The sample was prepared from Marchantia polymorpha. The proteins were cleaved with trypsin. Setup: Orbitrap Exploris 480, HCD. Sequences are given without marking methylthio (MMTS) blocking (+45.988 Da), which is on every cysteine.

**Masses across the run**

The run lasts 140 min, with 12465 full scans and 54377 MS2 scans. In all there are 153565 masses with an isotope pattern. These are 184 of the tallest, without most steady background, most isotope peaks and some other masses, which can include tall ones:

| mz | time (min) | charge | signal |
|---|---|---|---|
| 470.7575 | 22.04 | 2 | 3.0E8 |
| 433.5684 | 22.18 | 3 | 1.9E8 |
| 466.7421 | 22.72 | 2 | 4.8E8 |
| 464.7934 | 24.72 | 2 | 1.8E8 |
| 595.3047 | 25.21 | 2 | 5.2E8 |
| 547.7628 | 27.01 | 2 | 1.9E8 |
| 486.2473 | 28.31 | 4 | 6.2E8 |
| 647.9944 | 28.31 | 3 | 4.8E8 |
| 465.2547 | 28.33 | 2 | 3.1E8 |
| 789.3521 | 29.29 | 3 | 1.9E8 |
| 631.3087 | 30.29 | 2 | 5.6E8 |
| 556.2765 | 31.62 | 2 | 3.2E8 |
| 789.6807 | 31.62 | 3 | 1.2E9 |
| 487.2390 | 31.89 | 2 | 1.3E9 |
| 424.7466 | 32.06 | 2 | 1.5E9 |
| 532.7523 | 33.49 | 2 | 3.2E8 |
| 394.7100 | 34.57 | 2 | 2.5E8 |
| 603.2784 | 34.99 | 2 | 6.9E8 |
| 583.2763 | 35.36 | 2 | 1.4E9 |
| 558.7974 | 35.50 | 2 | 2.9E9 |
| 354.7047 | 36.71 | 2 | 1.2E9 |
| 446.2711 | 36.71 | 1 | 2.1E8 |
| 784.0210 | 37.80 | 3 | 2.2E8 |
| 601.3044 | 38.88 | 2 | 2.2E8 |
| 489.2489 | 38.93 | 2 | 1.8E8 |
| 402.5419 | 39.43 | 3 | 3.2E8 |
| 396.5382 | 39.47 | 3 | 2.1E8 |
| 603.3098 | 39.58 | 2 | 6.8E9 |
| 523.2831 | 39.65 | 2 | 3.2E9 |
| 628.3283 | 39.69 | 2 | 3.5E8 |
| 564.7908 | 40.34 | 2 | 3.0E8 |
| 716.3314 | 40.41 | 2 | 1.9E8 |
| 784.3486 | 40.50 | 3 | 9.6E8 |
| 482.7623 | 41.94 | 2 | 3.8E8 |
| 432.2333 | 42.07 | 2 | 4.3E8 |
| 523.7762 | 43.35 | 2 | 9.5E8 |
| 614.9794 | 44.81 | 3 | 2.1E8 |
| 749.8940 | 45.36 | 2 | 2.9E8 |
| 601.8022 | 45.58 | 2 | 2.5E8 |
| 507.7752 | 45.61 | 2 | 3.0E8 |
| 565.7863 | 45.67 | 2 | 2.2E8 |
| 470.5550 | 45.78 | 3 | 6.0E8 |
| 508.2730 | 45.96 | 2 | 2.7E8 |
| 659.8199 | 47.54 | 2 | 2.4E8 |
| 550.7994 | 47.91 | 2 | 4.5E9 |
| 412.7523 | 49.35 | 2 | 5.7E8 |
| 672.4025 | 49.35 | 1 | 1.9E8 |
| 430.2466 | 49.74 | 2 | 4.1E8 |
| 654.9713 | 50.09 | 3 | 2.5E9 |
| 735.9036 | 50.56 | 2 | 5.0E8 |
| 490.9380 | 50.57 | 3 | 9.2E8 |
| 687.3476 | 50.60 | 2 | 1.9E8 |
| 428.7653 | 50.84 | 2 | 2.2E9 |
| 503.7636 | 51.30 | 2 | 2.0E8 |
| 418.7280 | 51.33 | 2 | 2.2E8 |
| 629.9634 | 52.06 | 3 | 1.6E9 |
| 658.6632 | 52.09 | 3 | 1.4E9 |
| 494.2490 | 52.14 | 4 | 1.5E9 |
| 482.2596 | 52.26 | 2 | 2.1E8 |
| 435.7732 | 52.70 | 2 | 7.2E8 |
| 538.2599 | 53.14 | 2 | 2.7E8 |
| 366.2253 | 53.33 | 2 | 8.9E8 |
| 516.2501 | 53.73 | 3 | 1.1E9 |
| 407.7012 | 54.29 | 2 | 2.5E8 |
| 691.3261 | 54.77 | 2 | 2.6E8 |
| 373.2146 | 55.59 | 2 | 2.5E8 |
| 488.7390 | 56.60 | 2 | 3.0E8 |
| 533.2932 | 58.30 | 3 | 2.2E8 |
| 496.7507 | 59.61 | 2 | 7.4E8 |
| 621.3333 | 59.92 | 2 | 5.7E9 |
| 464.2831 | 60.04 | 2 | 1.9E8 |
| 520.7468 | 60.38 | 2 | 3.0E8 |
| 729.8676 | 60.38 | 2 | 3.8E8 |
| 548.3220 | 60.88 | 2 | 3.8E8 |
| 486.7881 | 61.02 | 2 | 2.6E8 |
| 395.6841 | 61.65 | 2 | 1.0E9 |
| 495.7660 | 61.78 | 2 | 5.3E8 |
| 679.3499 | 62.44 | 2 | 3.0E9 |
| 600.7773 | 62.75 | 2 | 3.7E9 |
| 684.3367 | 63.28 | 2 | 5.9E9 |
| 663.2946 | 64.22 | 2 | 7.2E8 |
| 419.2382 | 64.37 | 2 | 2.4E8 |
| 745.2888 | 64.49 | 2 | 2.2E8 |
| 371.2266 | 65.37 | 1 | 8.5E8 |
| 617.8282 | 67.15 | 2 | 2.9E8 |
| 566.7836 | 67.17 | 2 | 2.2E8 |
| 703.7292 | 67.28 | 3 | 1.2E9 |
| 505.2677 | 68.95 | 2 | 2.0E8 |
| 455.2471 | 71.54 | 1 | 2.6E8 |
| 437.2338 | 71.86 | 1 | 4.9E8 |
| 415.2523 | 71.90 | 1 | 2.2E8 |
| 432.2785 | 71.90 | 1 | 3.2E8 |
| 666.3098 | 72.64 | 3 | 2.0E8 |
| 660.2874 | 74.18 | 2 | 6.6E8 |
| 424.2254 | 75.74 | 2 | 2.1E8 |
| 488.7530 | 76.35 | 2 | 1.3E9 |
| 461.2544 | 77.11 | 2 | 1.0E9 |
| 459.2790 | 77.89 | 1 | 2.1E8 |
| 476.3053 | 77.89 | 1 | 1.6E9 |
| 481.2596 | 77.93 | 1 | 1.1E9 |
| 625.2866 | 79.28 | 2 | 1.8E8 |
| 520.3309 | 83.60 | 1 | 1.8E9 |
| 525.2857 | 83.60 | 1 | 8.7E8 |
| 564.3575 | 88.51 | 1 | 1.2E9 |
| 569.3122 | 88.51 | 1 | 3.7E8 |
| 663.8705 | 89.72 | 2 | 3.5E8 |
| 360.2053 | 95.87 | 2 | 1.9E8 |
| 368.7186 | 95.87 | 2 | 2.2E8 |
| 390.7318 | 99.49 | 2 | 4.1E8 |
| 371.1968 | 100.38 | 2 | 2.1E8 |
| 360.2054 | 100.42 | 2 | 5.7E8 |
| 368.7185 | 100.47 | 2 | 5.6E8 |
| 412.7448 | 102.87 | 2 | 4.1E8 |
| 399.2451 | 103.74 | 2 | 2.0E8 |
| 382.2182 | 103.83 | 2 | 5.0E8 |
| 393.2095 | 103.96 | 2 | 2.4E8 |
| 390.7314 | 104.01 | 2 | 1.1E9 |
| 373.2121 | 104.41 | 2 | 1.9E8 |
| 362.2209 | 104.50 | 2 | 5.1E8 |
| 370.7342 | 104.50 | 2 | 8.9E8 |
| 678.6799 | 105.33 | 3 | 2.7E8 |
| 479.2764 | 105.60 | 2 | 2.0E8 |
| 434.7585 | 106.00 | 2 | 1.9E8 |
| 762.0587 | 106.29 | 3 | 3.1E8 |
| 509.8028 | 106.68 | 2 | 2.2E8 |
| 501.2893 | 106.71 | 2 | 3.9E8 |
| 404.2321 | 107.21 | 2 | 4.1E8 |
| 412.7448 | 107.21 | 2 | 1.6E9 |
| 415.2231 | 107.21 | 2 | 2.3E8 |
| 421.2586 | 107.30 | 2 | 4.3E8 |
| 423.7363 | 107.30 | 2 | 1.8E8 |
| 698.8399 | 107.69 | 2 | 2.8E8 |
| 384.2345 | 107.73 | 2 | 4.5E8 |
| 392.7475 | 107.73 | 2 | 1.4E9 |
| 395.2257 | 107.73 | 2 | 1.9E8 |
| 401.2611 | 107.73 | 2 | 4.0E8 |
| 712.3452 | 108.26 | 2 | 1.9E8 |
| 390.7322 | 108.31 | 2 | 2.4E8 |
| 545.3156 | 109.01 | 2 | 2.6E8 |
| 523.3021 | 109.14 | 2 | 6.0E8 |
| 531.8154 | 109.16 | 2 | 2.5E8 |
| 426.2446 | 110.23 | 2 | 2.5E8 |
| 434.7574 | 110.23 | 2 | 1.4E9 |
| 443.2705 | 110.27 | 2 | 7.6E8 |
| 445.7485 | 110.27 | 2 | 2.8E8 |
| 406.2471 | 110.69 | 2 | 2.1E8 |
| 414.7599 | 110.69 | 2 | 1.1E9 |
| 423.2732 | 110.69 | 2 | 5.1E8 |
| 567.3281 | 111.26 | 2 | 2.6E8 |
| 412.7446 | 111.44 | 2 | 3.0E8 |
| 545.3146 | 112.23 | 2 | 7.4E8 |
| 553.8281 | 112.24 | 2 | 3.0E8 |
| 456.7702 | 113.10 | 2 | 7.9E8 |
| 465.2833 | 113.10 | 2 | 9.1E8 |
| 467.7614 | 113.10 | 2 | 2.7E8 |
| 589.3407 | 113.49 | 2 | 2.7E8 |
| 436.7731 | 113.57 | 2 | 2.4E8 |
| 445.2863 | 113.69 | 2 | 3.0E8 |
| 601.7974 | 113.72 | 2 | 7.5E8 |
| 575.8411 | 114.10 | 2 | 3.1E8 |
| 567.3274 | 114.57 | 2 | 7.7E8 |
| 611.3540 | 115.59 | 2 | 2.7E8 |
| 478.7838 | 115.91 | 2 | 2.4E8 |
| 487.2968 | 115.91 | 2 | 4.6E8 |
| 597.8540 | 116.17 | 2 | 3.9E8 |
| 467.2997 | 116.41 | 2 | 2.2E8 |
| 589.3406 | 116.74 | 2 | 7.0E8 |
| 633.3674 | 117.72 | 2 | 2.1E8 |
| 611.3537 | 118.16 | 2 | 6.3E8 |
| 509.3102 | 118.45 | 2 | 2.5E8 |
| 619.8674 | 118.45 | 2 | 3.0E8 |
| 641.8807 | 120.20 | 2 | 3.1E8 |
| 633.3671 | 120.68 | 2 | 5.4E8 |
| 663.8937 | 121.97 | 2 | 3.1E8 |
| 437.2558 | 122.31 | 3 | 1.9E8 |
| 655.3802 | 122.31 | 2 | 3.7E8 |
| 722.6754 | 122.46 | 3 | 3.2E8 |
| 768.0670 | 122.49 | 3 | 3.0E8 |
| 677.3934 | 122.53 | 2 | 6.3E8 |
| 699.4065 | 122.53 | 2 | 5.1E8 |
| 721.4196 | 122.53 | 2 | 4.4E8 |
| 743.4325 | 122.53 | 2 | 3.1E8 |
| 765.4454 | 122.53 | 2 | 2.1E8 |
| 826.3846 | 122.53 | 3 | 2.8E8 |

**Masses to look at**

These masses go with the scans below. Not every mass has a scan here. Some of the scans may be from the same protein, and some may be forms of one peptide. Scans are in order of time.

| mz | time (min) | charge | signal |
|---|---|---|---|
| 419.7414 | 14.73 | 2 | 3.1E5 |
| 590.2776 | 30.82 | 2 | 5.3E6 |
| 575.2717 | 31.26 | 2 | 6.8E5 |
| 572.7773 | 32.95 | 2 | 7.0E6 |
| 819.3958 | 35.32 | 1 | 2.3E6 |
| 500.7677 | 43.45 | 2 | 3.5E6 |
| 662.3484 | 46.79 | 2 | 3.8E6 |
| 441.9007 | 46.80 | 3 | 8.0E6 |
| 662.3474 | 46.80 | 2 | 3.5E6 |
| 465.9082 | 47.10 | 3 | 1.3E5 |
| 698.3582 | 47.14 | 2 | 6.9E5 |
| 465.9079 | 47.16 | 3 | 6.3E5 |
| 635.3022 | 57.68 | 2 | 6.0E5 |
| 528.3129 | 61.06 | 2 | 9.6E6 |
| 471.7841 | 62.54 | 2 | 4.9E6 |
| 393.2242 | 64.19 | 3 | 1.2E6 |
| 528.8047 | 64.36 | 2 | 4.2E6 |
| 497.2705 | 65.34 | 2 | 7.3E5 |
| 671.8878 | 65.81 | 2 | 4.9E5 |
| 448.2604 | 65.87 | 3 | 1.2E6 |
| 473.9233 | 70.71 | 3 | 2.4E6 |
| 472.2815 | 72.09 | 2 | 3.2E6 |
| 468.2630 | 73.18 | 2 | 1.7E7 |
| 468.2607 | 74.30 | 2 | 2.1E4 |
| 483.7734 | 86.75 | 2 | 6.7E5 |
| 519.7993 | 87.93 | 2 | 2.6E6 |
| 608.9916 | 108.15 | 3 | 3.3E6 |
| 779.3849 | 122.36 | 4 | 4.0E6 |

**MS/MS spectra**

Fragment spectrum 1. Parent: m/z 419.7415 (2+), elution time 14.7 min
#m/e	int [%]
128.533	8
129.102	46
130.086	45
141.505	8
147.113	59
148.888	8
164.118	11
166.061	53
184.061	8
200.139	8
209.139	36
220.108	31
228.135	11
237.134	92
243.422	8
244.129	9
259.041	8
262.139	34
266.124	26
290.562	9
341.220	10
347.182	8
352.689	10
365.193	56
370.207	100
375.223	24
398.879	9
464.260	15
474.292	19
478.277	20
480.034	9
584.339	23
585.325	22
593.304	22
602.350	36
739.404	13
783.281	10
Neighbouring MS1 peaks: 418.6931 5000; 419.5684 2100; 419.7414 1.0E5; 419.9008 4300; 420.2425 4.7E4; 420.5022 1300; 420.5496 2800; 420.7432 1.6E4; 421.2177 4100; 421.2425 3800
Annotated peaks:
y1	147.113
y2	262.139
y3	375.223
y4	474.292
y5	602.350
y6	739.404
y6(2+)	370.207
b2	237.134
b3	365.193
b4	464.260
y1-H2O	129.102
y1-NH3	130.086
y2-H2O	244.129
y5-H2O	584.339
y5-NH3	585.325
b3-H2O	347.182
a2	209.139
internal-QV-CO	200.139
internal-QV	228.135
internal-HQ	266.124
internal-QVI	341.220
internal-HQVI	478.277
Leading candidate: VHQVIDK, 99%

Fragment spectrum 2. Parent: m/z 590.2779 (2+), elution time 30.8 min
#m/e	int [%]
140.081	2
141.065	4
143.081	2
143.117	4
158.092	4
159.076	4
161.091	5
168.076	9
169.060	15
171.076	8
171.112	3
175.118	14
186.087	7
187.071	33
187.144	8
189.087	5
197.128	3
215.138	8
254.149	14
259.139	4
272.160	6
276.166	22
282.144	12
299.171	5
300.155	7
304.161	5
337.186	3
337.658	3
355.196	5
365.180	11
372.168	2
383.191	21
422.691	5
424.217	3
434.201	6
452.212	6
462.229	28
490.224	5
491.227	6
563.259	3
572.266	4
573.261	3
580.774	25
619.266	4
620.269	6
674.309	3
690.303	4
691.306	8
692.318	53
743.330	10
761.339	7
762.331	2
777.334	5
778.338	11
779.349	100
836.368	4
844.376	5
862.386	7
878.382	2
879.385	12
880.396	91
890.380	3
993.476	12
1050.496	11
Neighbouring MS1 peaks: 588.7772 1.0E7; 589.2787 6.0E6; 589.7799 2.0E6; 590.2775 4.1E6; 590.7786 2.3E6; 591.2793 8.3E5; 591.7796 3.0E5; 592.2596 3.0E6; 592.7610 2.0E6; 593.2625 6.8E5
Annotated peaks:
y1	175.118
y2	276.166
y4	462.229
y6	692.318
y7	779.349
y8	880.396
y9	993.476
y10	1050.496
b2	187.071
b3	300.155
y1-NH3	158.092
y2-NH3	259.139
y5-H2O	573.261
y6-H2O	674.309
y6-H2O(2+)	337.658
y7-H2O	761.339
y7-NH3	762.331
y8-H2O	862.386
b2-H2O	169.060
b3-H2O	282.144
b4-H2O	383.191
a2	159.076
a3	272.160
internal-GL-CO	143.117
internal-TS-CO	161.091
internal-TS-H2O	171.076
internal-GL	171.112
internal-LT-CO	187.144
internal-TS	189.087
internal-LT-H2O	197.128
internal-LT	215.138
Leading candidate: EGLTSTEGETR, 99%

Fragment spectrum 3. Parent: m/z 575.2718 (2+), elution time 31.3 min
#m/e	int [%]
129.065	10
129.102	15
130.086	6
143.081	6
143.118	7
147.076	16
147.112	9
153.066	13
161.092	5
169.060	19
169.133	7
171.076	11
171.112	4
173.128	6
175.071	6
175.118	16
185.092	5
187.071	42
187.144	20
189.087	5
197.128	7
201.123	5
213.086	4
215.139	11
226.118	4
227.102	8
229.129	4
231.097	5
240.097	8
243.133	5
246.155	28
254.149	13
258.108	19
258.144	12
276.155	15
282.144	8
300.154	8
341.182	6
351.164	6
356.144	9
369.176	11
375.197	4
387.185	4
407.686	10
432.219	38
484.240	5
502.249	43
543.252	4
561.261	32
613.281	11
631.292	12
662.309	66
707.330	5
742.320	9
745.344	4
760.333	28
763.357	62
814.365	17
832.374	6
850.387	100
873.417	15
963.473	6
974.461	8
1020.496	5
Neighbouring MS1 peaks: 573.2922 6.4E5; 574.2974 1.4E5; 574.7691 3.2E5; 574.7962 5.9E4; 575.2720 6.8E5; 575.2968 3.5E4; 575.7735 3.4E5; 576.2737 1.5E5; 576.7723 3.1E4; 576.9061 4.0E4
Annotated peaks:
y1	175.118
y2	246.155
y3	375.197
y4	432.219
y5	561.261
y6	662.309
y7	763.357
y8	850.387
y9	963.473
y10	1020.496
b2	187.071
b3	300.154
b4	387.185
y2-NH3	229.129
y5-H2O	543.252
y7-H2O	745.344
y8-H2O	832.374
b2-H2O	169.060
b3-H2O	282.144
b4-H2O	369.176
internal-GL-CO	143.118
internal-ST-CO	161.092
internal-ST-H2O	171.076
internal-GL	171.112
internal-LS-CO	173.128
internal-ST	189.087
internal-LS	201.123
internal-TE-H2O	213.086
internal-TE	231.097
internal-GEA-H2O	240.097
internal-GEA	258.108
internal-GLS	258.144
Leading candidate: EGLSTTEGEAR, 99%

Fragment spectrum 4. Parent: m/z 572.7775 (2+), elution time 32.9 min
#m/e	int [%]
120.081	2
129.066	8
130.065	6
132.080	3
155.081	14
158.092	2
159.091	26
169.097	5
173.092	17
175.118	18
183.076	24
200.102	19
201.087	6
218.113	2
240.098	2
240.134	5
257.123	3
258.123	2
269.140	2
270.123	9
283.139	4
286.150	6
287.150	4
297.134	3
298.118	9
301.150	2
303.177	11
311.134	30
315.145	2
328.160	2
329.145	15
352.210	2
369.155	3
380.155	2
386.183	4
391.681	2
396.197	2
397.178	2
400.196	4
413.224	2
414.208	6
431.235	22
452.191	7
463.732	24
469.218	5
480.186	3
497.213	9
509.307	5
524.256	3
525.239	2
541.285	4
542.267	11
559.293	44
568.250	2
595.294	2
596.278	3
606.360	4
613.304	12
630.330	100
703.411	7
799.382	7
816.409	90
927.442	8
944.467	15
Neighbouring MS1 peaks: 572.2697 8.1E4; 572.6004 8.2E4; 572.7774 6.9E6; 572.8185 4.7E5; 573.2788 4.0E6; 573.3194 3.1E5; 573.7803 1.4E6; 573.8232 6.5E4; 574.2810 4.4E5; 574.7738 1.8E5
Annotated peaks:
y1	175.118
y2	303.177
y3	431.235
y4	559.293
y5	630.330
y6	816.409
y7	944.467
b2	201.087
b3	329.145
y1-NH3	158.092
y2-NH3	286.150
y3-H2O	413.224
y3-NH3	414.208
y4-H2O	541.285
y4-NH3	542.267
y5-NH3	613.304
y6-NH3	799.382
y6-NH3(2+)	400.196
y7-NH3	927.442
b2-H2O	183.076
b3-H2O	311.134
b4-H2O	497.213
b5-H2O	568.250
a2	173.092
a3	301.150
internal-AQ	200.102
internal-QQ	257.123
internal-WA	258.123
internal-QW-CO	287.150
internal-QW	315.145
internal-AQQ	328.160
internal-AQW	386.183
imm W	159.091
Leading candidate: EAQWAQQQR, 99%

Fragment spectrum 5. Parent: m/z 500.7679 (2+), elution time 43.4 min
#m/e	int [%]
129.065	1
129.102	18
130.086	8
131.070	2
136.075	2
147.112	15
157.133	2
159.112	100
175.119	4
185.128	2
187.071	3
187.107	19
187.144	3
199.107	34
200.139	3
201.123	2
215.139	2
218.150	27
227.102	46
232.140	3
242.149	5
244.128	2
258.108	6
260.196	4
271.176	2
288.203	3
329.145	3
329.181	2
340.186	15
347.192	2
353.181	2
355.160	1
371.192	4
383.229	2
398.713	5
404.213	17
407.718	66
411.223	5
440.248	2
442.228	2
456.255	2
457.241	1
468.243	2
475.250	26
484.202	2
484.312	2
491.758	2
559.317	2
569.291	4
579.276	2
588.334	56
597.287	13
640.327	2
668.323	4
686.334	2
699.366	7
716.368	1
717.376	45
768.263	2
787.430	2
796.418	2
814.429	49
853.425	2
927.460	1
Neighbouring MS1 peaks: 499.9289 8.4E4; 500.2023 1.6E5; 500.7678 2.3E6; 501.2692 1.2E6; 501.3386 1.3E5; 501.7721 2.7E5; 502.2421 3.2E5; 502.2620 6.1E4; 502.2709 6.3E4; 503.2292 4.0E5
Annotated peaks:
y1	147.112
y2	218.150
y3	347.192
y4	404.213
y5	475.250
y6	588.334
y7	717.376
y8	814.429
y8(2+)	407.718
b2	187.107
y1-H2O	129.102
y1-NH3	130.086
y2-H2O	200.139
y2-NH3	201.123
y3-H2O	329.181
y5-H2O	457.241
y7-H2O	699.366
y8-H2O	796.418
y8-H2O(2+)	398.713
a2	159.112
prec-H2O(2+)	491.758
internal-AG	129.065
internal-LA-CO	157.133
internal-LA	185.128
internal-GE	187.071
internal-PE-CO	199.107
internal-PE	227.102
internal-LAG	242.149
internal-AGE	258.108
internal-AGEA	329.145
internal-PEL	340.186
internal-ELAG	371.192
internal-PELA	411.223
internal-PELAG	468.243
internal-PELAGE	597.287
Leading candidate: SVPELAGEAK, 99%

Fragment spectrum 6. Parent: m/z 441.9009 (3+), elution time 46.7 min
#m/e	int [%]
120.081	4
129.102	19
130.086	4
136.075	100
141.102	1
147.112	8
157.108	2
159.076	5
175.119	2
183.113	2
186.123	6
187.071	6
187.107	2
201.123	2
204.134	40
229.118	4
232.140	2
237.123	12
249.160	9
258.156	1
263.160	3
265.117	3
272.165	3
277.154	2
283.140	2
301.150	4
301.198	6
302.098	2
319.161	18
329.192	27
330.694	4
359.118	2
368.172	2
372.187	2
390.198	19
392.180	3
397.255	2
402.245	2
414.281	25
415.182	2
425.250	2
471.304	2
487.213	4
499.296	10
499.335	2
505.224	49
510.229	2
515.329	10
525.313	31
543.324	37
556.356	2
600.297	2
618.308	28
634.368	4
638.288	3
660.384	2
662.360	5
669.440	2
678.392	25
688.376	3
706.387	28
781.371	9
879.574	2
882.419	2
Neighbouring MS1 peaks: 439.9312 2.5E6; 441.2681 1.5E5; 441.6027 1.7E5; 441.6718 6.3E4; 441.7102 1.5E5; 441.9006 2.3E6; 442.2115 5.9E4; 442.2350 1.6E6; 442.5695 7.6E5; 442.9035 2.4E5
Annotated peaks:
y1	147.112
y2	204.134
y3	319.161
y4	390.198
y5	505.224
y6	618.308
y7	781.371
y8	882.419
b2	258.156
b3	329.192
b5	543.324
b5(2+)	272.165
b6	706.387
y1-H2O	129.102
y1-NH3	130.086
y2-H2O	186.123
y2-NH3	187.107
y3-H2O	301.150
y4-H2O	372.187
y5-H2O	487.213
y6-H2O	600.297
b4-NH3	425.250
b5-H2O	525.313
b5-H2O(2+)	263.160
b6-H2O	688.376
a3	301.198
a5	515.329
a6	678.392
internal-DA-CO	159.076
internal-DA	187.071
internal-ID-CO	201.123
internal-ID	229.118
internal-TY-CO	237.123
internal-YI-CO	249.160
internal-TY	265.117
internal-YI	277.154
internal-DAD	302.098
internal-DADG	359.118
internal-YID	392.180
internal-IDAD	415.182
imm Y	136.075
Leading candidate: RTAITYIDADGK, 99%

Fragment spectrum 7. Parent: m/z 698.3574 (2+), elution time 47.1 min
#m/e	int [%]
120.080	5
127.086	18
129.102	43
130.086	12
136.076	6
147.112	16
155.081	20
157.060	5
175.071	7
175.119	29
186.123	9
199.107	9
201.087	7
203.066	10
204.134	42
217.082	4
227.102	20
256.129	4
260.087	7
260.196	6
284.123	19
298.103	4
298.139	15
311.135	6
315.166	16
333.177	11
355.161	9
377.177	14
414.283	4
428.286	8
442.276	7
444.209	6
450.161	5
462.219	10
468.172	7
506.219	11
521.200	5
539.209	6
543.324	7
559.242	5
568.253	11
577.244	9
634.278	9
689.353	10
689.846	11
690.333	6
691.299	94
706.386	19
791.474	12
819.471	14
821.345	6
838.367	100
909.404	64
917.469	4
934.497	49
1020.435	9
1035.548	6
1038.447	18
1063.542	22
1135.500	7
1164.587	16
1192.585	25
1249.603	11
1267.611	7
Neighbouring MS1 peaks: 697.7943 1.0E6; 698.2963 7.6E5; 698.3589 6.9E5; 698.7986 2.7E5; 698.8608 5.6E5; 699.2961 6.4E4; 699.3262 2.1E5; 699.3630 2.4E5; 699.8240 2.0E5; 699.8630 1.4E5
Annotated peaks:
y1	147.112
y2	204.134
y3	333.177
y4	462.219
y5	577.244
y6	690.333
b4	442.276
b5	543.324
b6	706.386
b7	819.471
b8	934.497
b9	1063.542
b10	1192.585
b11	1249.603
y1-H2O	129.102
y1-NH3	130.086
y2-H2O	186.123
y3-H2O	315.166
y4-H2O	444.209
b8-NH3	917.469
a4	414.283
a7	791.474
a9	1035.548
a10	1164.587
prec-H2O(2+)	689.353
prec-NH3(2+)	689.846
imm Y	136.076
Leading candidate: RTAITYIDEEGK, 99%

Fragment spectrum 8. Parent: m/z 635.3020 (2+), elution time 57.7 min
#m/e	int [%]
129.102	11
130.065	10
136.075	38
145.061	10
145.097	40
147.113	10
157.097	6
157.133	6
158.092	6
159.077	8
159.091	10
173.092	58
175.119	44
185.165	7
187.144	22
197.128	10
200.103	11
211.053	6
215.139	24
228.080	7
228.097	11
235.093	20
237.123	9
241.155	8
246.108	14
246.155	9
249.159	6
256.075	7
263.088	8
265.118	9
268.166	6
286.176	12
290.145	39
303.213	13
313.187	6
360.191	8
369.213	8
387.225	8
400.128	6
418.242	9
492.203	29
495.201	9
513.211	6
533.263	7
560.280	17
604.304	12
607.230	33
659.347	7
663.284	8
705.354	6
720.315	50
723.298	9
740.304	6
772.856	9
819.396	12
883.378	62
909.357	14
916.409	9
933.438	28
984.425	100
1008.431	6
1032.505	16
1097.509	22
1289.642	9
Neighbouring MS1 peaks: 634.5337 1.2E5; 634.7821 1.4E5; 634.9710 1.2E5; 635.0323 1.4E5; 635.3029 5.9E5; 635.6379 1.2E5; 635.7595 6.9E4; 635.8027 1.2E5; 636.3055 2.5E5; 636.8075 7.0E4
Annotated peaks:
y1	175.119
y2	290.145
y4	492.203
y5	607.230
y6	720.315
y7	883.378
y8	984.425
y9	1097.509
b2	173.092
b3	286.176
b4	387.225
y1-NH3	158.092
b3-H2O	268.166
b4-H2O	369.213
a2	145.097
internal-IT-CO	187.144
internal-IT-H2O	197.128
internal-IT	215.139
internal-TY-CO	237.123
internal-TY	265.118
imm Y	136.075
Leading candidate: TAITYIDSDDR, 99%

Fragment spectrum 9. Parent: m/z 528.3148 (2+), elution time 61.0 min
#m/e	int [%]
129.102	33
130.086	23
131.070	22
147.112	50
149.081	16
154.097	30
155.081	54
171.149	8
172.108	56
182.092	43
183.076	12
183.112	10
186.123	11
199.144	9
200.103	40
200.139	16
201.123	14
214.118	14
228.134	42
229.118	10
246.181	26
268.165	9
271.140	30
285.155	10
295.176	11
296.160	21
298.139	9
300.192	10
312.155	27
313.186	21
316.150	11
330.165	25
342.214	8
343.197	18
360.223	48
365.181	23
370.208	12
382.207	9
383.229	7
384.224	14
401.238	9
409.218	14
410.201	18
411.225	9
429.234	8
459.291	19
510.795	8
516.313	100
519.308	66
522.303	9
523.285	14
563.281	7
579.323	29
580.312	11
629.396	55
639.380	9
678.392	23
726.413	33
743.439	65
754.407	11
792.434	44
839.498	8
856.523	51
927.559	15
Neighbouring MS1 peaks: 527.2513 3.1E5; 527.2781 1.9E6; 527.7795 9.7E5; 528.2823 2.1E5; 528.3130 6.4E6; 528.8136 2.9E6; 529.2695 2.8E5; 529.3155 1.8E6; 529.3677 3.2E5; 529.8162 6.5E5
Annotated peaks:
y1	147.112
y2	246.181
y3	360.223
y4	459.291
y5	516.313
y6	629.396
y7	743.439
y8	856.523
y9	927.559
b2	200.103
b3	313.186
y1-H2O	129.102
y1-NH3	130.086
y3-H2O	342.214
y3-NH3	343.197
y7-NH3	726.413
y8-NH3	839.498
b2-H2O	182.092
b2-NH3	183.076
b3-H2O	295.176
b3-NH3	296.160
b4-H2O	409.218
b4-NH3	410.201
b5-H2O	522.303
b5-NH3	523.285
b6-H2O	579.323
b6-NH3	580.312
b7-H2O	678.392
b8-H2O	792.434
a2	172.108
prec-H2O(2+)	519.308
internal-VN-CO	186.123
internal-LN-CO	200.139
internal-VN	214.118
internal-LN	228.134
internal-GVN	271.140
internal-NLG	285.155
internal-GVNV	370.208
internal-NLGV	384.224
Leading candidate: QALNLGVNVK, 99%

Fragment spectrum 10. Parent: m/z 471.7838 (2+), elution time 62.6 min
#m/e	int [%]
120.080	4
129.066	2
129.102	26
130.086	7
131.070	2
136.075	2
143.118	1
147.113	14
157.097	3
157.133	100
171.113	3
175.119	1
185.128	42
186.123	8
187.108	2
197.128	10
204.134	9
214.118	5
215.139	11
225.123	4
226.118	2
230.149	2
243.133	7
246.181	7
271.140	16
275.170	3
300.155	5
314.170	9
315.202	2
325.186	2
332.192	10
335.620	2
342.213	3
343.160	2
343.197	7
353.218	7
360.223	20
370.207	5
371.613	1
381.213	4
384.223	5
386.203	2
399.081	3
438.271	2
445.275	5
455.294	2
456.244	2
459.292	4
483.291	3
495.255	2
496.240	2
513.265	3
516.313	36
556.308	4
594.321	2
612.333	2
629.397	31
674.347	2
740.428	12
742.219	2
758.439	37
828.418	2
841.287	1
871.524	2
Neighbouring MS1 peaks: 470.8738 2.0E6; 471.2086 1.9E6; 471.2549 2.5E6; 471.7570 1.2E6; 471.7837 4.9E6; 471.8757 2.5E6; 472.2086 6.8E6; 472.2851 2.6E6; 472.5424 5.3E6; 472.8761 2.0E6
Annotated peaks:
y1	147.113
y2	246.181
y3	360.223
y4	459.292
y4(2+)	230.149
y5	516.313
y6	629.397
y6(2+)	315.202
y7	758.439
y8	871.524
b2	185.128
b3	314.170
y1-H2O	129.102
y1-NH3	130.086
y3-H2O	342.213
y3-NH3	343.197
y7-H2O	740.428
a2	157.133
internal-LG-CO	143.118
internal-GV	157.097
internal-LG	171.113
internal-VN-CO	186.123
internal-VN	214.118
internal-LE-CO	215.139
internal-LE-H2O	225.123
internal-LE	243.133
internal-GVN	271.140
internal-ELG	300.155
internal-GVNV	370.207
internal-LGVN	384.223
Leading candidate: ALELGVNVK, 99%

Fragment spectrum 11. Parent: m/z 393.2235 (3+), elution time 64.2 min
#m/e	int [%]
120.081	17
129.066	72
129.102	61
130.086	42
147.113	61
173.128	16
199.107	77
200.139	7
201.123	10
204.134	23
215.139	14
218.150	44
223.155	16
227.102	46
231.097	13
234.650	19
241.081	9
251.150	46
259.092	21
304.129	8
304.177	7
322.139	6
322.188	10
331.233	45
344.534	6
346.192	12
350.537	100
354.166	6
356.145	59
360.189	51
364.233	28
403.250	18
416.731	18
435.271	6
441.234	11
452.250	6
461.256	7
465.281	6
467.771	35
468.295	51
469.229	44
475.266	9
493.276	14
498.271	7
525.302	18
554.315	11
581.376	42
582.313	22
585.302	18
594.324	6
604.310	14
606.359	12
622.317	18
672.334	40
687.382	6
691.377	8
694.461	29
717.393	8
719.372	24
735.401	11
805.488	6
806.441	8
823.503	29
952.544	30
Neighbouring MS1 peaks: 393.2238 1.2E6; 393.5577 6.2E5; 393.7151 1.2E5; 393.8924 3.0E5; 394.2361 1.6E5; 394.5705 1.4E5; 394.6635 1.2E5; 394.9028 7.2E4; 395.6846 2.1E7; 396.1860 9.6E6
Annotated peaks:
y1	147.113
y2	218.150
y3	331.233
y4	468.295
y4(2+)	234.650
y5	581.376
y6	694.461
y7	823.503
y8	952.544
y9(2+)	525.302
y9(3+)	350.537
b2	129.066
y1-H2O	129.102
y1-NH3	130.086
y2-H2O	200.139
y2-NH3	201.123
y7-H2O	805.488
y7-H2O(2+)	403.250
y8-H2O(2+)	467.771
internal-HLA	322.188
internal-PEE	356.145
internal-ILH	364.233
internal-LHLA	435.271
internal-PEEI	469.229
internal-EILH	493.276
internal-PEEIL	582.313
internal-PEEILH	719.372
Leading candidate: GAPEEILHLAK, 99%

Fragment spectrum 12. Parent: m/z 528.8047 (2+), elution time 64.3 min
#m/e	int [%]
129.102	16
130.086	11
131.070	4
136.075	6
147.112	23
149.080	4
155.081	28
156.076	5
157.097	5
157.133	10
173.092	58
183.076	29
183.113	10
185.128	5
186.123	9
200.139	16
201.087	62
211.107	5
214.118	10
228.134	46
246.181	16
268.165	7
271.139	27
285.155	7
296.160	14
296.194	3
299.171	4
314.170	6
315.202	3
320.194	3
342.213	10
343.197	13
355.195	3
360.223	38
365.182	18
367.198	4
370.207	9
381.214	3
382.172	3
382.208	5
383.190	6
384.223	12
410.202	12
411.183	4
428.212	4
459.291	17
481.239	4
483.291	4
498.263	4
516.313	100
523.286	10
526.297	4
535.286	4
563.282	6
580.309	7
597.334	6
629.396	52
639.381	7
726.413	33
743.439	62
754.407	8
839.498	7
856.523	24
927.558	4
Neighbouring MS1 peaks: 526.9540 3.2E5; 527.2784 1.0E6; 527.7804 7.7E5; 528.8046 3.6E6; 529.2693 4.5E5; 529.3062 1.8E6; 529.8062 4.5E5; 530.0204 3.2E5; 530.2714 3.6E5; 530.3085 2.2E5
Annotated peaks:
y1	147.112
y2	246.181
y3	360.223
y4	459.291
y5	516.313
y6	629.396
y6(2+)	315.202
y7	743.439
y8	856.523
y9	927.558
b2	201.087
b3	314.170
b4	428.212
y1-H2O	129.102
y1-NH3	130.086
y3-H2O	342.213
y3-NH3	343.197
y7-NH3	726.413
y8-NH3	839.498
b2-H2O	183.076
b3-H2O	296.160
b4-H2O	410.202
b4-NH3	411.183
b5-H2O	523.286
b6-H2O	580.309
a2	173.092
internal-GV	157.097
internal-AL-CO	157.133
internal-AL	185.128
internal-VN-CO	186.123
internal-LN-CO	200.139
internal-VN	214.118
internal-LN	228.134
internal-GVN	271.139
internal-NLG	285.155
internal-ALN	299.171
internal-GVNV	370.207
internal-NLGV	384.223
Leading candidate: EALNLGVNVK, 99%

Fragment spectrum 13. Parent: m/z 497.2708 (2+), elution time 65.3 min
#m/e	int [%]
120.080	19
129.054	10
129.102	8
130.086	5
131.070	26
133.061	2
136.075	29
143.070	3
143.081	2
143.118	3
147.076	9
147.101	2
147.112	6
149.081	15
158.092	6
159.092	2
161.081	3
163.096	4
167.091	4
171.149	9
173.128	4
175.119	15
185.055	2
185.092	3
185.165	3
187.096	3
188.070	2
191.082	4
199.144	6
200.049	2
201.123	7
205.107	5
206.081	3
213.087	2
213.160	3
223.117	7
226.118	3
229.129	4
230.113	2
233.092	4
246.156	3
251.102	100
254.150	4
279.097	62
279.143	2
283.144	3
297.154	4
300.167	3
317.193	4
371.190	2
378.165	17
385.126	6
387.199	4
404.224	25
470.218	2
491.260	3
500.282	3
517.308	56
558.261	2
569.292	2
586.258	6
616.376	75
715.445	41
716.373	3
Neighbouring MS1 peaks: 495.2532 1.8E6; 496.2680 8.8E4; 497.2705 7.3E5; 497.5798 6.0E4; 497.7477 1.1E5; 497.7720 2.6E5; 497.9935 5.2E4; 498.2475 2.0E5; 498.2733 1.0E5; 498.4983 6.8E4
Annotated peaks:
y1	175.119
y2	246.156
y3	317.193
y4	404.224
y5	517.308
y6	616.376
y7	715.445
b2	279.097
b3	378.165
y1-NH3	158.092
y2-NH3	229.129
y3-NH3	300.167
y4-NH3	387.199
y5-NH3	500.282
a2	251.102
internal-AA	143.081
internal-VV-CO	171.149
internal-LS-CO	173.128
internal-VL-CO	185.165
internal-VV	199.144
internal-LS	201.123
internal-VL	213.160
internal-SAA	230.113
imm Y	136.075
Leading candidate: DYVVLSAAR, 99%

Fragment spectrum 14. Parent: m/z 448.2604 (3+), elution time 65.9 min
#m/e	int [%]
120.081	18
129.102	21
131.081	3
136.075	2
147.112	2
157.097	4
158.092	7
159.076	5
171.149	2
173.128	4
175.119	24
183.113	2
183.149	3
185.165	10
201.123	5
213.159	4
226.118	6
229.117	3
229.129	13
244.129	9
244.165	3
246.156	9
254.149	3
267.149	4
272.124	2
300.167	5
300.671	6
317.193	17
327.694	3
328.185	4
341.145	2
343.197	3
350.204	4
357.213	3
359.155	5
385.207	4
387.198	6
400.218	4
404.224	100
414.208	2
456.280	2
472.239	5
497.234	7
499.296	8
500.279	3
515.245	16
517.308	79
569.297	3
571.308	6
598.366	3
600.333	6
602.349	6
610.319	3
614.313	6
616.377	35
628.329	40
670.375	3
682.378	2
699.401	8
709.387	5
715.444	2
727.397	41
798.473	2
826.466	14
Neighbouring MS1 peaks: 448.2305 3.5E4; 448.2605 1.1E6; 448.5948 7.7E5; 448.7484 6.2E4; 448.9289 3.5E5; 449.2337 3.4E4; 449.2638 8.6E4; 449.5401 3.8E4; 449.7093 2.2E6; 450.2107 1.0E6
Annotated peaks:
y1	175.119
y2	246.156
y3	317.193
y4	404.224
y5	517.308
y6	616.377
y7	715.444
b2	157.097
b3	272.124
b4	400.218
b5	515.245
b6	628.329
b7	727.397
b8	826.466
y1-NH3	158.092
y2-NH3	229.129
y3-NH3	300.167
y4-NH3	387.198
y5-H2O	499.296
y5-NH3	500.279
y6-H2O	598.366
b5-H2O	497.234
b6-H2O	610.319
b7-H2O	709.387
a2	129.102
a3	244.129
a6	600.333
a7	699.401
a8	798.473
internal-SA-CO	131.081
internal-SA	159.076
internal-LS-CO	173.128
internal-LS-H2O	183.113
internal-LV-CO	185.165
internal-LS	201.123
internal-LV	213.159
internal-DL	229.117
internal-DLV	328.185
internal-VDK	343.197
internal-KDL	357.213
internal-DKD	359.155
internal-KDLV	456.280
internal-DKDL	472.239
Leading candidate: GVDKDLVVLSAAR, 99%

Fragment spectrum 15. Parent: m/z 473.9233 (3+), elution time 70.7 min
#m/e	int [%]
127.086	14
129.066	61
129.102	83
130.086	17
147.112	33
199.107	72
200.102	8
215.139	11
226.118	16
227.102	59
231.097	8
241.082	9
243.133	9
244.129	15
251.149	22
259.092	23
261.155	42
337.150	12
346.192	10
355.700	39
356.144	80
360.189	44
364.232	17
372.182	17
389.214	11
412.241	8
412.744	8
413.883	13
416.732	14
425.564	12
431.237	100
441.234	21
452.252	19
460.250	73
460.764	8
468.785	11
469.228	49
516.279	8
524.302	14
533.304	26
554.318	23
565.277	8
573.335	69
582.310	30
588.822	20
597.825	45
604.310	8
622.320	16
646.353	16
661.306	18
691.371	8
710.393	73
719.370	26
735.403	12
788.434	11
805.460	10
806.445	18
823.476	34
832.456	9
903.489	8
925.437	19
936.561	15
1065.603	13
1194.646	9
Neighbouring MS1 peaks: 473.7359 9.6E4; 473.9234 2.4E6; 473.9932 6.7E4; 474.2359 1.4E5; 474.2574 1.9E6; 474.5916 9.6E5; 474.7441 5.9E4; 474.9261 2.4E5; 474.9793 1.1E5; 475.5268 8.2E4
Annotated peaks:
y1	147.112
y2	261.155
y3	389.214
y4	460.250
y5	573.335
y6	710.393
y6(2+)	355.700
y7	823.476
y7(2+)	412.241
y8	936.561
y8(2+)	468.785
y9	1065.603
y9(2+)	533.304
y10	1194.646
y10(2+)	597.825
y11(2+)	646.353
y11(3+)	431.237
b2	129.066
b3	226.118
b10(2+)	516.279
y1-H2O	129.102
y1-NH3	130.086
y2-NH3	244.129
y7-NH3	806.445
y9-H2O(2+)	524.302
y10-H2O(2+)	588.822
b4-H2O	337.150
internal-PE-CO	199.107
internal-AQ	200.102
internal-EI-CO	215.139
internal-PE	227.102
internal-EE-CO	231.097
internal-EE-H2O	241.082
internal-EI	243.133
internal-LH	251.149
internal-EE	259.092
internal-PEE	356.144
internal-ILH	364.232
internal-PEEI	469.228
internal-PEEIL	582.310
internal-PEEILH	719.370
y7(2+) M+1	412.744
Leading candidate: GAPEEILHLAQNK, 99%

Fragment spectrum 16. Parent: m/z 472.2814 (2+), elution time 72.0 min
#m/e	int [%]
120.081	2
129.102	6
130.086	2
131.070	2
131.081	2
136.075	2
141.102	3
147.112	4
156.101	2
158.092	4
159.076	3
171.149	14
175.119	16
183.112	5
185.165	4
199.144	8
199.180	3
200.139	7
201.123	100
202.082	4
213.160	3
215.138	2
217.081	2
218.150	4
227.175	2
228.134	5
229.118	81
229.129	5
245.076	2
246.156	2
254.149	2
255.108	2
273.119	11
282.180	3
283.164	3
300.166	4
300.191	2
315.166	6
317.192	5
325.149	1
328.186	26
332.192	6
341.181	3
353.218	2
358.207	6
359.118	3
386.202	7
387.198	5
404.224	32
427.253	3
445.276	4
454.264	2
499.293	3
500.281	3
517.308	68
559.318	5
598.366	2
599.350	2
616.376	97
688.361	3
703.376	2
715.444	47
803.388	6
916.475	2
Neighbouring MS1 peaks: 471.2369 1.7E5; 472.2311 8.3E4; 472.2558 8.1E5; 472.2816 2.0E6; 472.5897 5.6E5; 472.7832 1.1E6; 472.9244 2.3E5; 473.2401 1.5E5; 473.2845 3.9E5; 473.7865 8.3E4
Relative to scan 14, the neutral mass is about 399.21 Da lighter. Recurring here: that scan's y1, y2, y3, y4, y5, y6 and y7. Moved by the same mass: that scan's b6 to 229.118 (b2 here), b7 to 328.186 (b3 here), b8 to 427.253 (b4 here).
Annotated peaks:
y1	175.119
y2	246.156
y3	317.192
y4	404.224
y5	517.308
y6	616.376
y7	715.444
b2	229.118
b3	328.186
b4	427.253
y1-NH3	158.092
y2-NH3	229.129
y3-NH3	300.166
y4-NH3	387.198
y5-H2O	499.293
y5-NH3	500.281
y6-H2O	598.366
y6-NH3	599.350
a2	201.123
a3	300.191
internal-SA-CO	131.081
internal-SA	159.076
internal-VV-CO	171.149
internal-LV-CO	185.165
internal-VV	199.144
internal-LV	213.160
Leading candidate: DLVVLSAAR, 99%

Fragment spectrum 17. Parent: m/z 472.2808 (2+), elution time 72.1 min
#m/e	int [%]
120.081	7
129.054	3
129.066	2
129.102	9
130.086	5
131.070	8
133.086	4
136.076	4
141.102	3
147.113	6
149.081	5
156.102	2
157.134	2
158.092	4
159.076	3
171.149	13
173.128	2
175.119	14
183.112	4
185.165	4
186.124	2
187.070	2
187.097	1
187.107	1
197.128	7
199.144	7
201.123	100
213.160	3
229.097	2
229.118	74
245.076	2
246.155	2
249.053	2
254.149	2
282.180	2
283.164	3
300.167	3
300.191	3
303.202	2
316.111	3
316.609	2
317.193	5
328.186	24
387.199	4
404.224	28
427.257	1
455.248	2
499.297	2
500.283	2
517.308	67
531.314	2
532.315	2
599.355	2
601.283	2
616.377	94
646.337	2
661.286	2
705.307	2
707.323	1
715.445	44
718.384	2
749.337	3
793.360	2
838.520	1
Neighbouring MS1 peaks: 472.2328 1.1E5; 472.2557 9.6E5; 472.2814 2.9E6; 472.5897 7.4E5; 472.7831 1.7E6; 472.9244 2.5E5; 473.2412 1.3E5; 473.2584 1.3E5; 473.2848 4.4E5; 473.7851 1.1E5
Same precursor as scan 16 and at about the same time. The peaks in common include scan 16's b4, y1, y2, y3, y4, y5, y6 and y7.
Annotated peaks:
y1	175.119
y2	246.155
y3	317.193
y4	404.224
y5	517.308
y6	616.377
y7	715.445
b2	229.118
b3	328.186
b4	427.257
y1-NH3	158.092
y3-NH3	300.167
y4-NH3	387.199
y5-H2O	499.297
y5-NH3	500.283
y6-NH3	599.355
a2	201.123
a3	300.191
internal-SA	159.076
internal-VV-CO	171.149
internal-LV-CO	185.165
internal-VV	199.144
internal-LV	213.160
Leading candidate: DLVVLSAAR, 99%

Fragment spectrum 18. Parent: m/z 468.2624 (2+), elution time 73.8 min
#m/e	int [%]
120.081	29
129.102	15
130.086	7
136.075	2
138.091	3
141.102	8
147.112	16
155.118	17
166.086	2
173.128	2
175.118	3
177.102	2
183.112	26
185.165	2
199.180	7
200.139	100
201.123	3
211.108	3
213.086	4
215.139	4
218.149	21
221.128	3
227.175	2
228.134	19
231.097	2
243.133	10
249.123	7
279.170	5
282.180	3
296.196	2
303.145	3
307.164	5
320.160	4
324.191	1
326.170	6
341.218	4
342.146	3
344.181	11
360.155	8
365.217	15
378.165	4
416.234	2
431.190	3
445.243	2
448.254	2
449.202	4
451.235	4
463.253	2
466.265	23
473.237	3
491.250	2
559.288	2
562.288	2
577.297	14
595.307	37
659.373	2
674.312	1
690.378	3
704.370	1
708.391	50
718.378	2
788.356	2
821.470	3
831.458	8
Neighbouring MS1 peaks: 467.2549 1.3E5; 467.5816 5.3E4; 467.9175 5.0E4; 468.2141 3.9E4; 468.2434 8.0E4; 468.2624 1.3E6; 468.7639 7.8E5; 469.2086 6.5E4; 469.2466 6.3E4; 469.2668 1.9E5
Annotated peaks:
y1	147.112
y2	218.149
y3	365.217
y4	466.265
y5	595.307
y6	708.391
y7	821.470
b2	228.134
b3	341.218
b6	718.378
y1-H2O	129.102
y1-NH3	130.086
y2-NH3	201.123
y4-H2O	448.254
y5-H2O	577.297
y6-H2O	690.378
b2-NH3	211.108
b3-NH3	324.191
a2	200.139
internal-LI-CO	199.180
internal-ET-H2O	213.086
internal-IE-CO	215.139
internal-TF-CO	221.128
internal-LI	227.175
internal-ET	231.097
internal-IE	243.133
internal-TF	249.123
internal-TFA	320.160
internal-IET-H2O	326.170
internal-IET	344.181
internal-ETF-H2O	360.155
internal-ETF	378.165
internal-ETFA	449.202
internal-IETF	491.250
imm F	120.081
Leading candidate: NLIETFAK, 99%

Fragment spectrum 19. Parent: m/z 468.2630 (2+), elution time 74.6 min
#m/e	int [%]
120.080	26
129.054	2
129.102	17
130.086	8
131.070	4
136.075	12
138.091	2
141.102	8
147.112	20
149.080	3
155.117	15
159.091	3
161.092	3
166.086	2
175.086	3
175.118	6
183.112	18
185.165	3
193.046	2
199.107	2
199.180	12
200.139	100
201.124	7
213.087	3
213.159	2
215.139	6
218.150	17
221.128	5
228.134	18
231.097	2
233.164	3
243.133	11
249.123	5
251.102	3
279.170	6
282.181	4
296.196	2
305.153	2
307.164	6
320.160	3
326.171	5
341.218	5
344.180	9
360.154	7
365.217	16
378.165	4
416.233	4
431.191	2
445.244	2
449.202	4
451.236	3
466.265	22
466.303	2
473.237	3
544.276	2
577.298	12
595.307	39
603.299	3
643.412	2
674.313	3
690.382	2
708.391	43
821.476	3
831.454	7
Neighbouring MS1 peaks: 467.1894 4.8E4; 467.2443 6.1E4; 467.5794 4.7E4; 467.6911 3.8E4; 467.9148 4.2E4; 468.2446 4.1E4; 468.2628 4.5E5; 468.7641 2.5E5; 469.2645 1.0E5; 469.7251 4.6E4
Same precursor as scan 18. Shared peaks include scan 18's b3, y1, y2, y3, y4, y5, y6 and y7.
Annotated peaks:
y1	147.112
y2	218.150
y3	365.217
y4	466.265
y5	595.307
y6	708.391
y7	821.476
b2	228.134
b3	341.218
y1-H2O	129.102
y1-NH3	130.086
y2-NH3	201.124
y5-H2O	577.298
y6-H2O	690.382
a2	200.139
internal-ET-H2O	213.087
internal-IE-CO	215.139
internal-TF-CO	221.128
internal-ET	231.097
internal-IE	243.133
internal-TF	249.123
internal-TFA	320.160
internal-IET-H2O	326.171
internal-IET	344.180
internal-ETF-H2O	360.154
internal-ETF	378.165
internal-ETFA	449.202
imm F	120.080
Leading candidate: NLIETFAK, 99%

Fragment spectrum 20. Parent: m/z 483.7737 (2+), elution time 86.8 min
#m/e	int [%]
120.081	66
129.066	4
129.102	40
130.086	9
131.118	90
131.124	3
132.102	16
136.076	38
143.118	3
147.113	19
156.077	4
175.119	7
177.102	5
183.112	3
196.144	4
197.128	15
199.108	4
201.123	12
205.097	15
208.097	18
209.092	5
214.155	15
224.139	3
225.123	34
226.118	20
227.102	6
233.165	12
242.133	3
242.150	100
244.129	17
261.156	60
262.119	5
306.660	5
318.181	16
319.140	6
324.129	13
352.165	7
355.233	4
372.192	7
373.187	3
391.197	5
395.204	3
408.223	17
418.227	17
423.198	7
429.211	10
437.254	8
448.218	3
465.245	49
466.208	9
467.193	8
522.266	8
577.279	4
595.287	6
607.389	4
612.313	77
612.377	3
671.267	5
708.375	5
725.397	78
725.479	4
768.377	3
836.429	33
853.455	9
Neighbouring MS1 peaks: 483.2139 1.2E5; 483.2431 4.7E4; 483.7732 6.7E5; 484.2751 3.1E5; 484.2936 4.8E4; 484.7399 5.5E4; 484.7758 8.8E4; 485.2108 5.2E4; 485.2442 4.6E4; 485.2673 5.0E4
Annotated peaks:
y1	147.113
y2	261.156
y3	408.223
y4	465.245
y5	612.313
y5(2+)	306.660
y6	725.397
y7	853.455
b2	242.150
b3	355.233
y1-H2O	129.102
y1-NH3	130.086
y2-NH3	244.129
y3-NH3	391.197
y4-NH3	448.218
y5-NH3	595.287
y6-NH3	708.375
y7-NH3	836.429
b2-H2O	224.139
b2-NH3	225.123
a2	214.155
internal-FG-CO	177.102
internal-FG	205.097
internal-FN	262.119
internal-IFG	318.181
internal-GFN	319.140
internal-FGF	352.165
internal-FGFN	466.208
imm F	120.081
Leading candidate: LQIFGFNK, 99%

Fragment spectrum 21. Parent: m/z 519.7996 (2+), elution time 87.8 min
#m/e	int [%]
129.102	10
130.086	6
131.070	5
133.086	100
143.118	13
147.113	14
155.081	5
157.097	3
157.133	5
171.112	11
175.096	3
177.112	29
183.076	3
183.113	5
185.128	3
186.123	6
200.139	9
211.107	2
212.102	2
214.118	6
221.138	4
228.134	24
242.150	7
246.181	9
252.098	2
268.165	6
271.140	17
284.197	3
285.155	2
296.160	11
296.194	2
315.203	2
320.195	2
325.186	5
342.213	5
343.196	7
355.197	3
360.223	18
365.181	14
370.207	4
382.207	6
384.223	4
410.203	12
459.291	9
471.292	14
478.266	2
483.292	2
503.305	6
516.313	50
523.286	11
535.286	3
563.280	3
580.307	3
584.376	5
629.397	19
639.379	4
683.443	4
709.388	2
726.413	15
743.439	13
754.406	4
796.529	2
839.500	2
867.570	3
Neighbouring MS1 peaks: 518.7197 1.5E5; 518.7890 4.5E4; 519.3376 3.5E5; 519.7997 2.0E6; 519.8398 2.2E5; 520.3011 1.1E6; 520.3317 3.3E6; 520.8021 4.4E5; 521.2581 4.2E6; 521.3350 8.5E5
Relative to scan 9, this peptide measures about 17.03 Da lighter. Shared peaks include that scan's y1, y2, y3, y4, y5, y6 and y7. Shifted by that mass: that scan's b2 to 183.076, b3 to 296.160.
Annotated peaks:
y1	147.113
y2	246.181
y3	360.223
y4	459.291
y5	516.313
y6	629.397
y6(2+)	315.203
y7	743.439
b2	183.076
b3	296.160
b4	410.203
b5	523.286
b6	580.307
y1-H2O	129.102
y1-NH3	130.086
y3-H2O	342.213
y3-NH3	343.196
y7-NH3	726.413
y8-NH3	839.500
b6-NH3	563.280
a2	155.081
a3	268.165
a4	382.207
internal-GVN	271.140
internal-NLG	285.155
internal-GVNV	370.207
internal-NLGV	384.223
Leading candidate: (-17.03)-QALNLGVNVK, 99%
Further peaks fit a co-eluting peptide: AVALVLPNLK [z=2] - b2 171.112, b3 242.150, y4 471.292, y5 584.376, y6 683.443, y7 796.529, y8 867.570

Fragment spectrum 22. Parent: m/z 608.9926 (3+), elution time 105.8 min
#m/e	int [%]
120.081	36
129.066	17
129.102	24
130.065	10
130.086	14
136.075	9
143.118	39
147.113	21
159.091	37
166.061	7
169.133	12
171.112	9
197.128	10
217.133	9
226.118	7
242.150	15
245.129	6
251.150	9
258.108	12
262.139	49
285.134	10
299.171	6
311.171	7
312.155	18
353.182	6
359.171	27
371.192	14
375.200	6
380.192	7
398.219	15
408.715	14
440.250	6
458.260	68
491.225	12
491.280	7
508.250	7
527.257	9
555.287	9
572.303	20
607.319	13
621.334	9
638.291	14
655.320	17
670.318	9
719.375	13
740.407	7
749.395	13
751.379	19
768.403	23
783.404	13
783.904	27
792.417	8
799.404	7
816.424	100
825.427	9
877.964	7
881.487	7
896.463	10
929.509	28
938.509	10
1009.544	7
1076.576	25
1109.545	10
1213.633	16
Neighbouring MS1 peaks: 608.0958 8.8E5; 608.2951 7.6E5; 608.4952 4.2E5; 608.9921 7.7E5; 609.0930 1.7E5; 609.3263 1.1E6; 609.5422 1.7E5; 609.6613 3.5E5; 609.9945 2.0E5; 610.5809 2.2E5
Annotated peaks:
y1	147.113
y2	262.139
y4	458.260
y5	572.303
y6	719.375
y7	816.424
y7(2+)	408.715
y8	929.509
y9	1076.576
y10	1213.633
y10(2+)	607.319
y13(2+)	792.417
b2	129.066
b3	242.150
b7	749.395
b7(2+)	375.200
b8	896.463
b9	1009.544
y1-H2O	129.102
y1-NH3	130.086
y4-H2O	440.250
y7-NH3	799.404
y13-H2O(2+)	783.404
y13-NH3(2+)	783.904
b4-NH3	353.182
internal-GI-CO	143.118
internal-PV-CO	169.133
internal-GI	171.112
internal-PV	197.128
internal-PF-CO	217.133
internal-PF	245.129
internal-IH	251.150
internal-QE	258.108
internal-HF	285.134
internal-GIQ	299.171
internal-NPV	311.171
internal-PVD	312.155
internal-PFN	359.171
internal-IQE	371.192
internal-EIH	380.192
internal-IHF	398.219
internal-QEIH	508.250
internal-EIHF	527.257
internal-PFNPVD	670.318
imm F	120.081
Leading candidate: AGIQEIHFLPFNPVDK, 99%

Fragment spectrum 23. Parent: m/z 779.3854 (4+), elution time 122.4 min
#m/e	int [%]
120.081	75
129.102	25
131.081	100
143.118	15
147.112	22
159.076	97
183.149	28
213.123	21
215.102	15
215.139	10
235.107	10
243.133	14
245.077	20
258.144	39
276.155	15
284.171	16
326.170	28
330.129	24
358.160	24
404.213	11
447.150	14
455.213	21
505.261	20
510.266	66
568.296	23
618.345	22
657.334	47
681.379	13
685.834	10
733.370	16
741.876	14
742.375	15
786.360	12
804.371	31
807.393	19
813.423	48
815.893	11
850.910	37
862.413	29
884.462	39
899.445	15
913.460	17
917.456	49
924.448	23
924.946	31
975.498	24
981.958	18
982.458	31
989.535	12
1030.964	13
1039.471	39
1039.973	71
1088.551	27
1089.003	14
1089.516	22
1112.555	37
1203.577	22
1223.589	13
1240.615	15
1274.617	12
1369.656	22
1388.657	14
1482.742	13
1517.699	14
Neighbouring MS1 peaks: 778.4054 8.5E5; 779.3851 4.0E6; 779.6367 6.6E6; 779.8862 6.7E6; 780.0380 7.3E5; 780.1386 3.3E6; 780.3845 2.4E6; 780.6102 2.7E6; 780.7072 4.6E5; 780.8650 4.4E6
Annotated peaks:
y1	147.112
y2	284.171
y4	510.266
y5	657.334
y7	813.423
y8	884.462
y10	1088.551
y11	1203.577
y12	1274.617
y13	1388.657
y14	1517.699
y15(2+)	815.893
b8	804.371
b9	917.456
y1-H2O	129.102
b8-H2O	786.360
b9-H2O	899.445
internal-ISG	258.144
internal-PID	326.170
internal-IDE	358.160
internal-PIDE	455.213
internal-PIDEL	568.296
internal-PIDELI	681.379
imm F	120.081
Leading candidate: SKDESISGLPIDELIENADGFAGVFPEHK, 99%

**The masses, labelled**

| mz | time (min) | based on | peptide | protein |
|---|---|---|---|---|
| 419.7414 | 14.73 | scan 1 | VHQVIDK | a variant or close relative of Plasma membrane ATPase (A0AAF6B024) |
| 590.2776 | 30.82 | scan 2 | EGLTSTEGETR | a variant or close relative of Plasma membrane ATPase (A0AAF6B024) |
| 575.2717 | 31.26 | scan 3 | EGLSTTEGEAR | a variant or close relative of Plasma membrane ATPase (A0AAF6B024) |
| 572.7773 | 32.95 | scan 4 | EAQWAQQQR | a variant or close relative of Plasma membrane ATPase (A0AAF6B024) |
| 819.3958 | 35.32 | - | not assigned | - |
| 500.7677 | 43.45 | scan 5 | SVPELAGEAK | a variant or close relative of Plasma membrane ATPase (A0AAF6B024) |
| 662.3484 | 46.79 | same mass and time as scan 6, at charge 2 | RTAITYIDADGK | a variant or close relative of Plasma membrane ATPase (A0AAF6B024) |
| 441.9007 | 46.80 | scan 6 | RTAITYIDADGK | a variant or close relative of Plasma membrane ATPase (A0AAF6B024) |
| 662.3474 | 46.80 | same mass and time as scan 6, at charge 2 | RTAITYIDADGK | a variant or close relative of Plasma membrane ATPase (A0AAF6B024) |
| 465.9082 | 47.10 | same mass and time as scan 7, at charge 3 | RTAITYIDEEGK | a variant or close relative of Plasma membrane ATPase (A0AAF6B024) |
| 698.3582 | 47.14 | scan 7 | RTAITYIDEEGK | a variant or close relative of Plasma membrane ATPase (A0AAF6B024) |
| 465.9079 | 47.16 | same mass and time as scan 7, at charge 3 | RTAITYIDEEGK | a variant or close relative of Plasma membrane ATPase (A0AAF6B024) |
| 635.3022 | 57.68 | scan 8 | TAITYIDSDDR | a variant or close relative of Plasma membrane ATPase (A0AAF6B024) |
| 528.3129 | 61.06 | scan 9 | QALNLGVNVK | a variant or close relative of Plasma membrane ATPase (A0AAF6B024) |
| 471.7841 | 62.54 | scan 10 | ALELGVNVK | a variant or close relative of Plasma membrane ATPase (A0AAF6B024) |
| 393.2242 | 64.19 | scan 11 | GAPEEILHLAK | a variant or close relative of Plasma membrane ATPase (A0AAF6B024) |
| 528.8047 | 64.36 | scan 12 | EALNLGVNVK | a variant or close relative of Plasma membrane ATPase (A0AAF6B024) |
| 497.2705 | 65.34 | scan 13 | DYVVLSAAR | a variant or close relative of Plasma membrane ATPase (A0AAF6B024) |
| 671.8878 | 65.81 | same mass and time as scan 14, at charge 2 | GVDKDLVVLSAAR | a variant or close relative of Plasma membrane ATPase (A0AAF6B024) |
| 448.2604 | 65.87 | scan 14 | GVDKDLVVLSAAR | a variant or close relative of Plasma membrane ATPase (A0AAF6B024) |
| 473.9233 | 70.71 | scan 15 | GAPEEILHLAQNK | a variant or close relative of Plasma membrane ATPase (A0AAF6B024) |
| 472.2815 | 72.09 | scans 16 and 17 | DLVVLSAAR | a variant or close relative of Plasma membrane ATPase (A0AAF6B024) |
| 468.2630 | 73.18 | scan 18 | NLIETFAK | a variant or close relative of Plasma membrane ATPase (A0AAF6B024) |
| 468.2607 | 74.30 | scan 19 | NLIETFAK | a variant or close relative of Plasma membrane ATPase (A0AAF6B024) |
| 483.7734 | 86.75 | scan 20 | LQIFGFNK | a variant or close relative of Plasma membrane ATPase (A0AAF6B024) |
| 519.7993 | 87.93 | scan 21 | (-17.03)-QALNLGVNVK | a variant or close relative of Plasma membrane ATPase (A0AAF6B024) |
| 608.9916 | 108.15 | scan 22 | AGIQEIHFLPFNPVDK | a variant or close relative of Plasma membrane ATPase (A0AAF6B024) |
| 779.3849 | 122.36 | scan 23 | SKDESISGLPIDELIENADGFAGVFPEHK | a variant or close relative of Plasma membrane ATPase (A0AAF6B024) |

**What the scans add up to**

- Scans 1, 2, 3, 4, 5, 6, 7, 8, 9, 10, 11, 12, 13, 14, 15, 16, 17, 18, 19, 20, 21, 22 and 23: 20 peptides of Plasma membrane ATPase (Mp_3g12390, A0AAF6B024) or of its close relatives.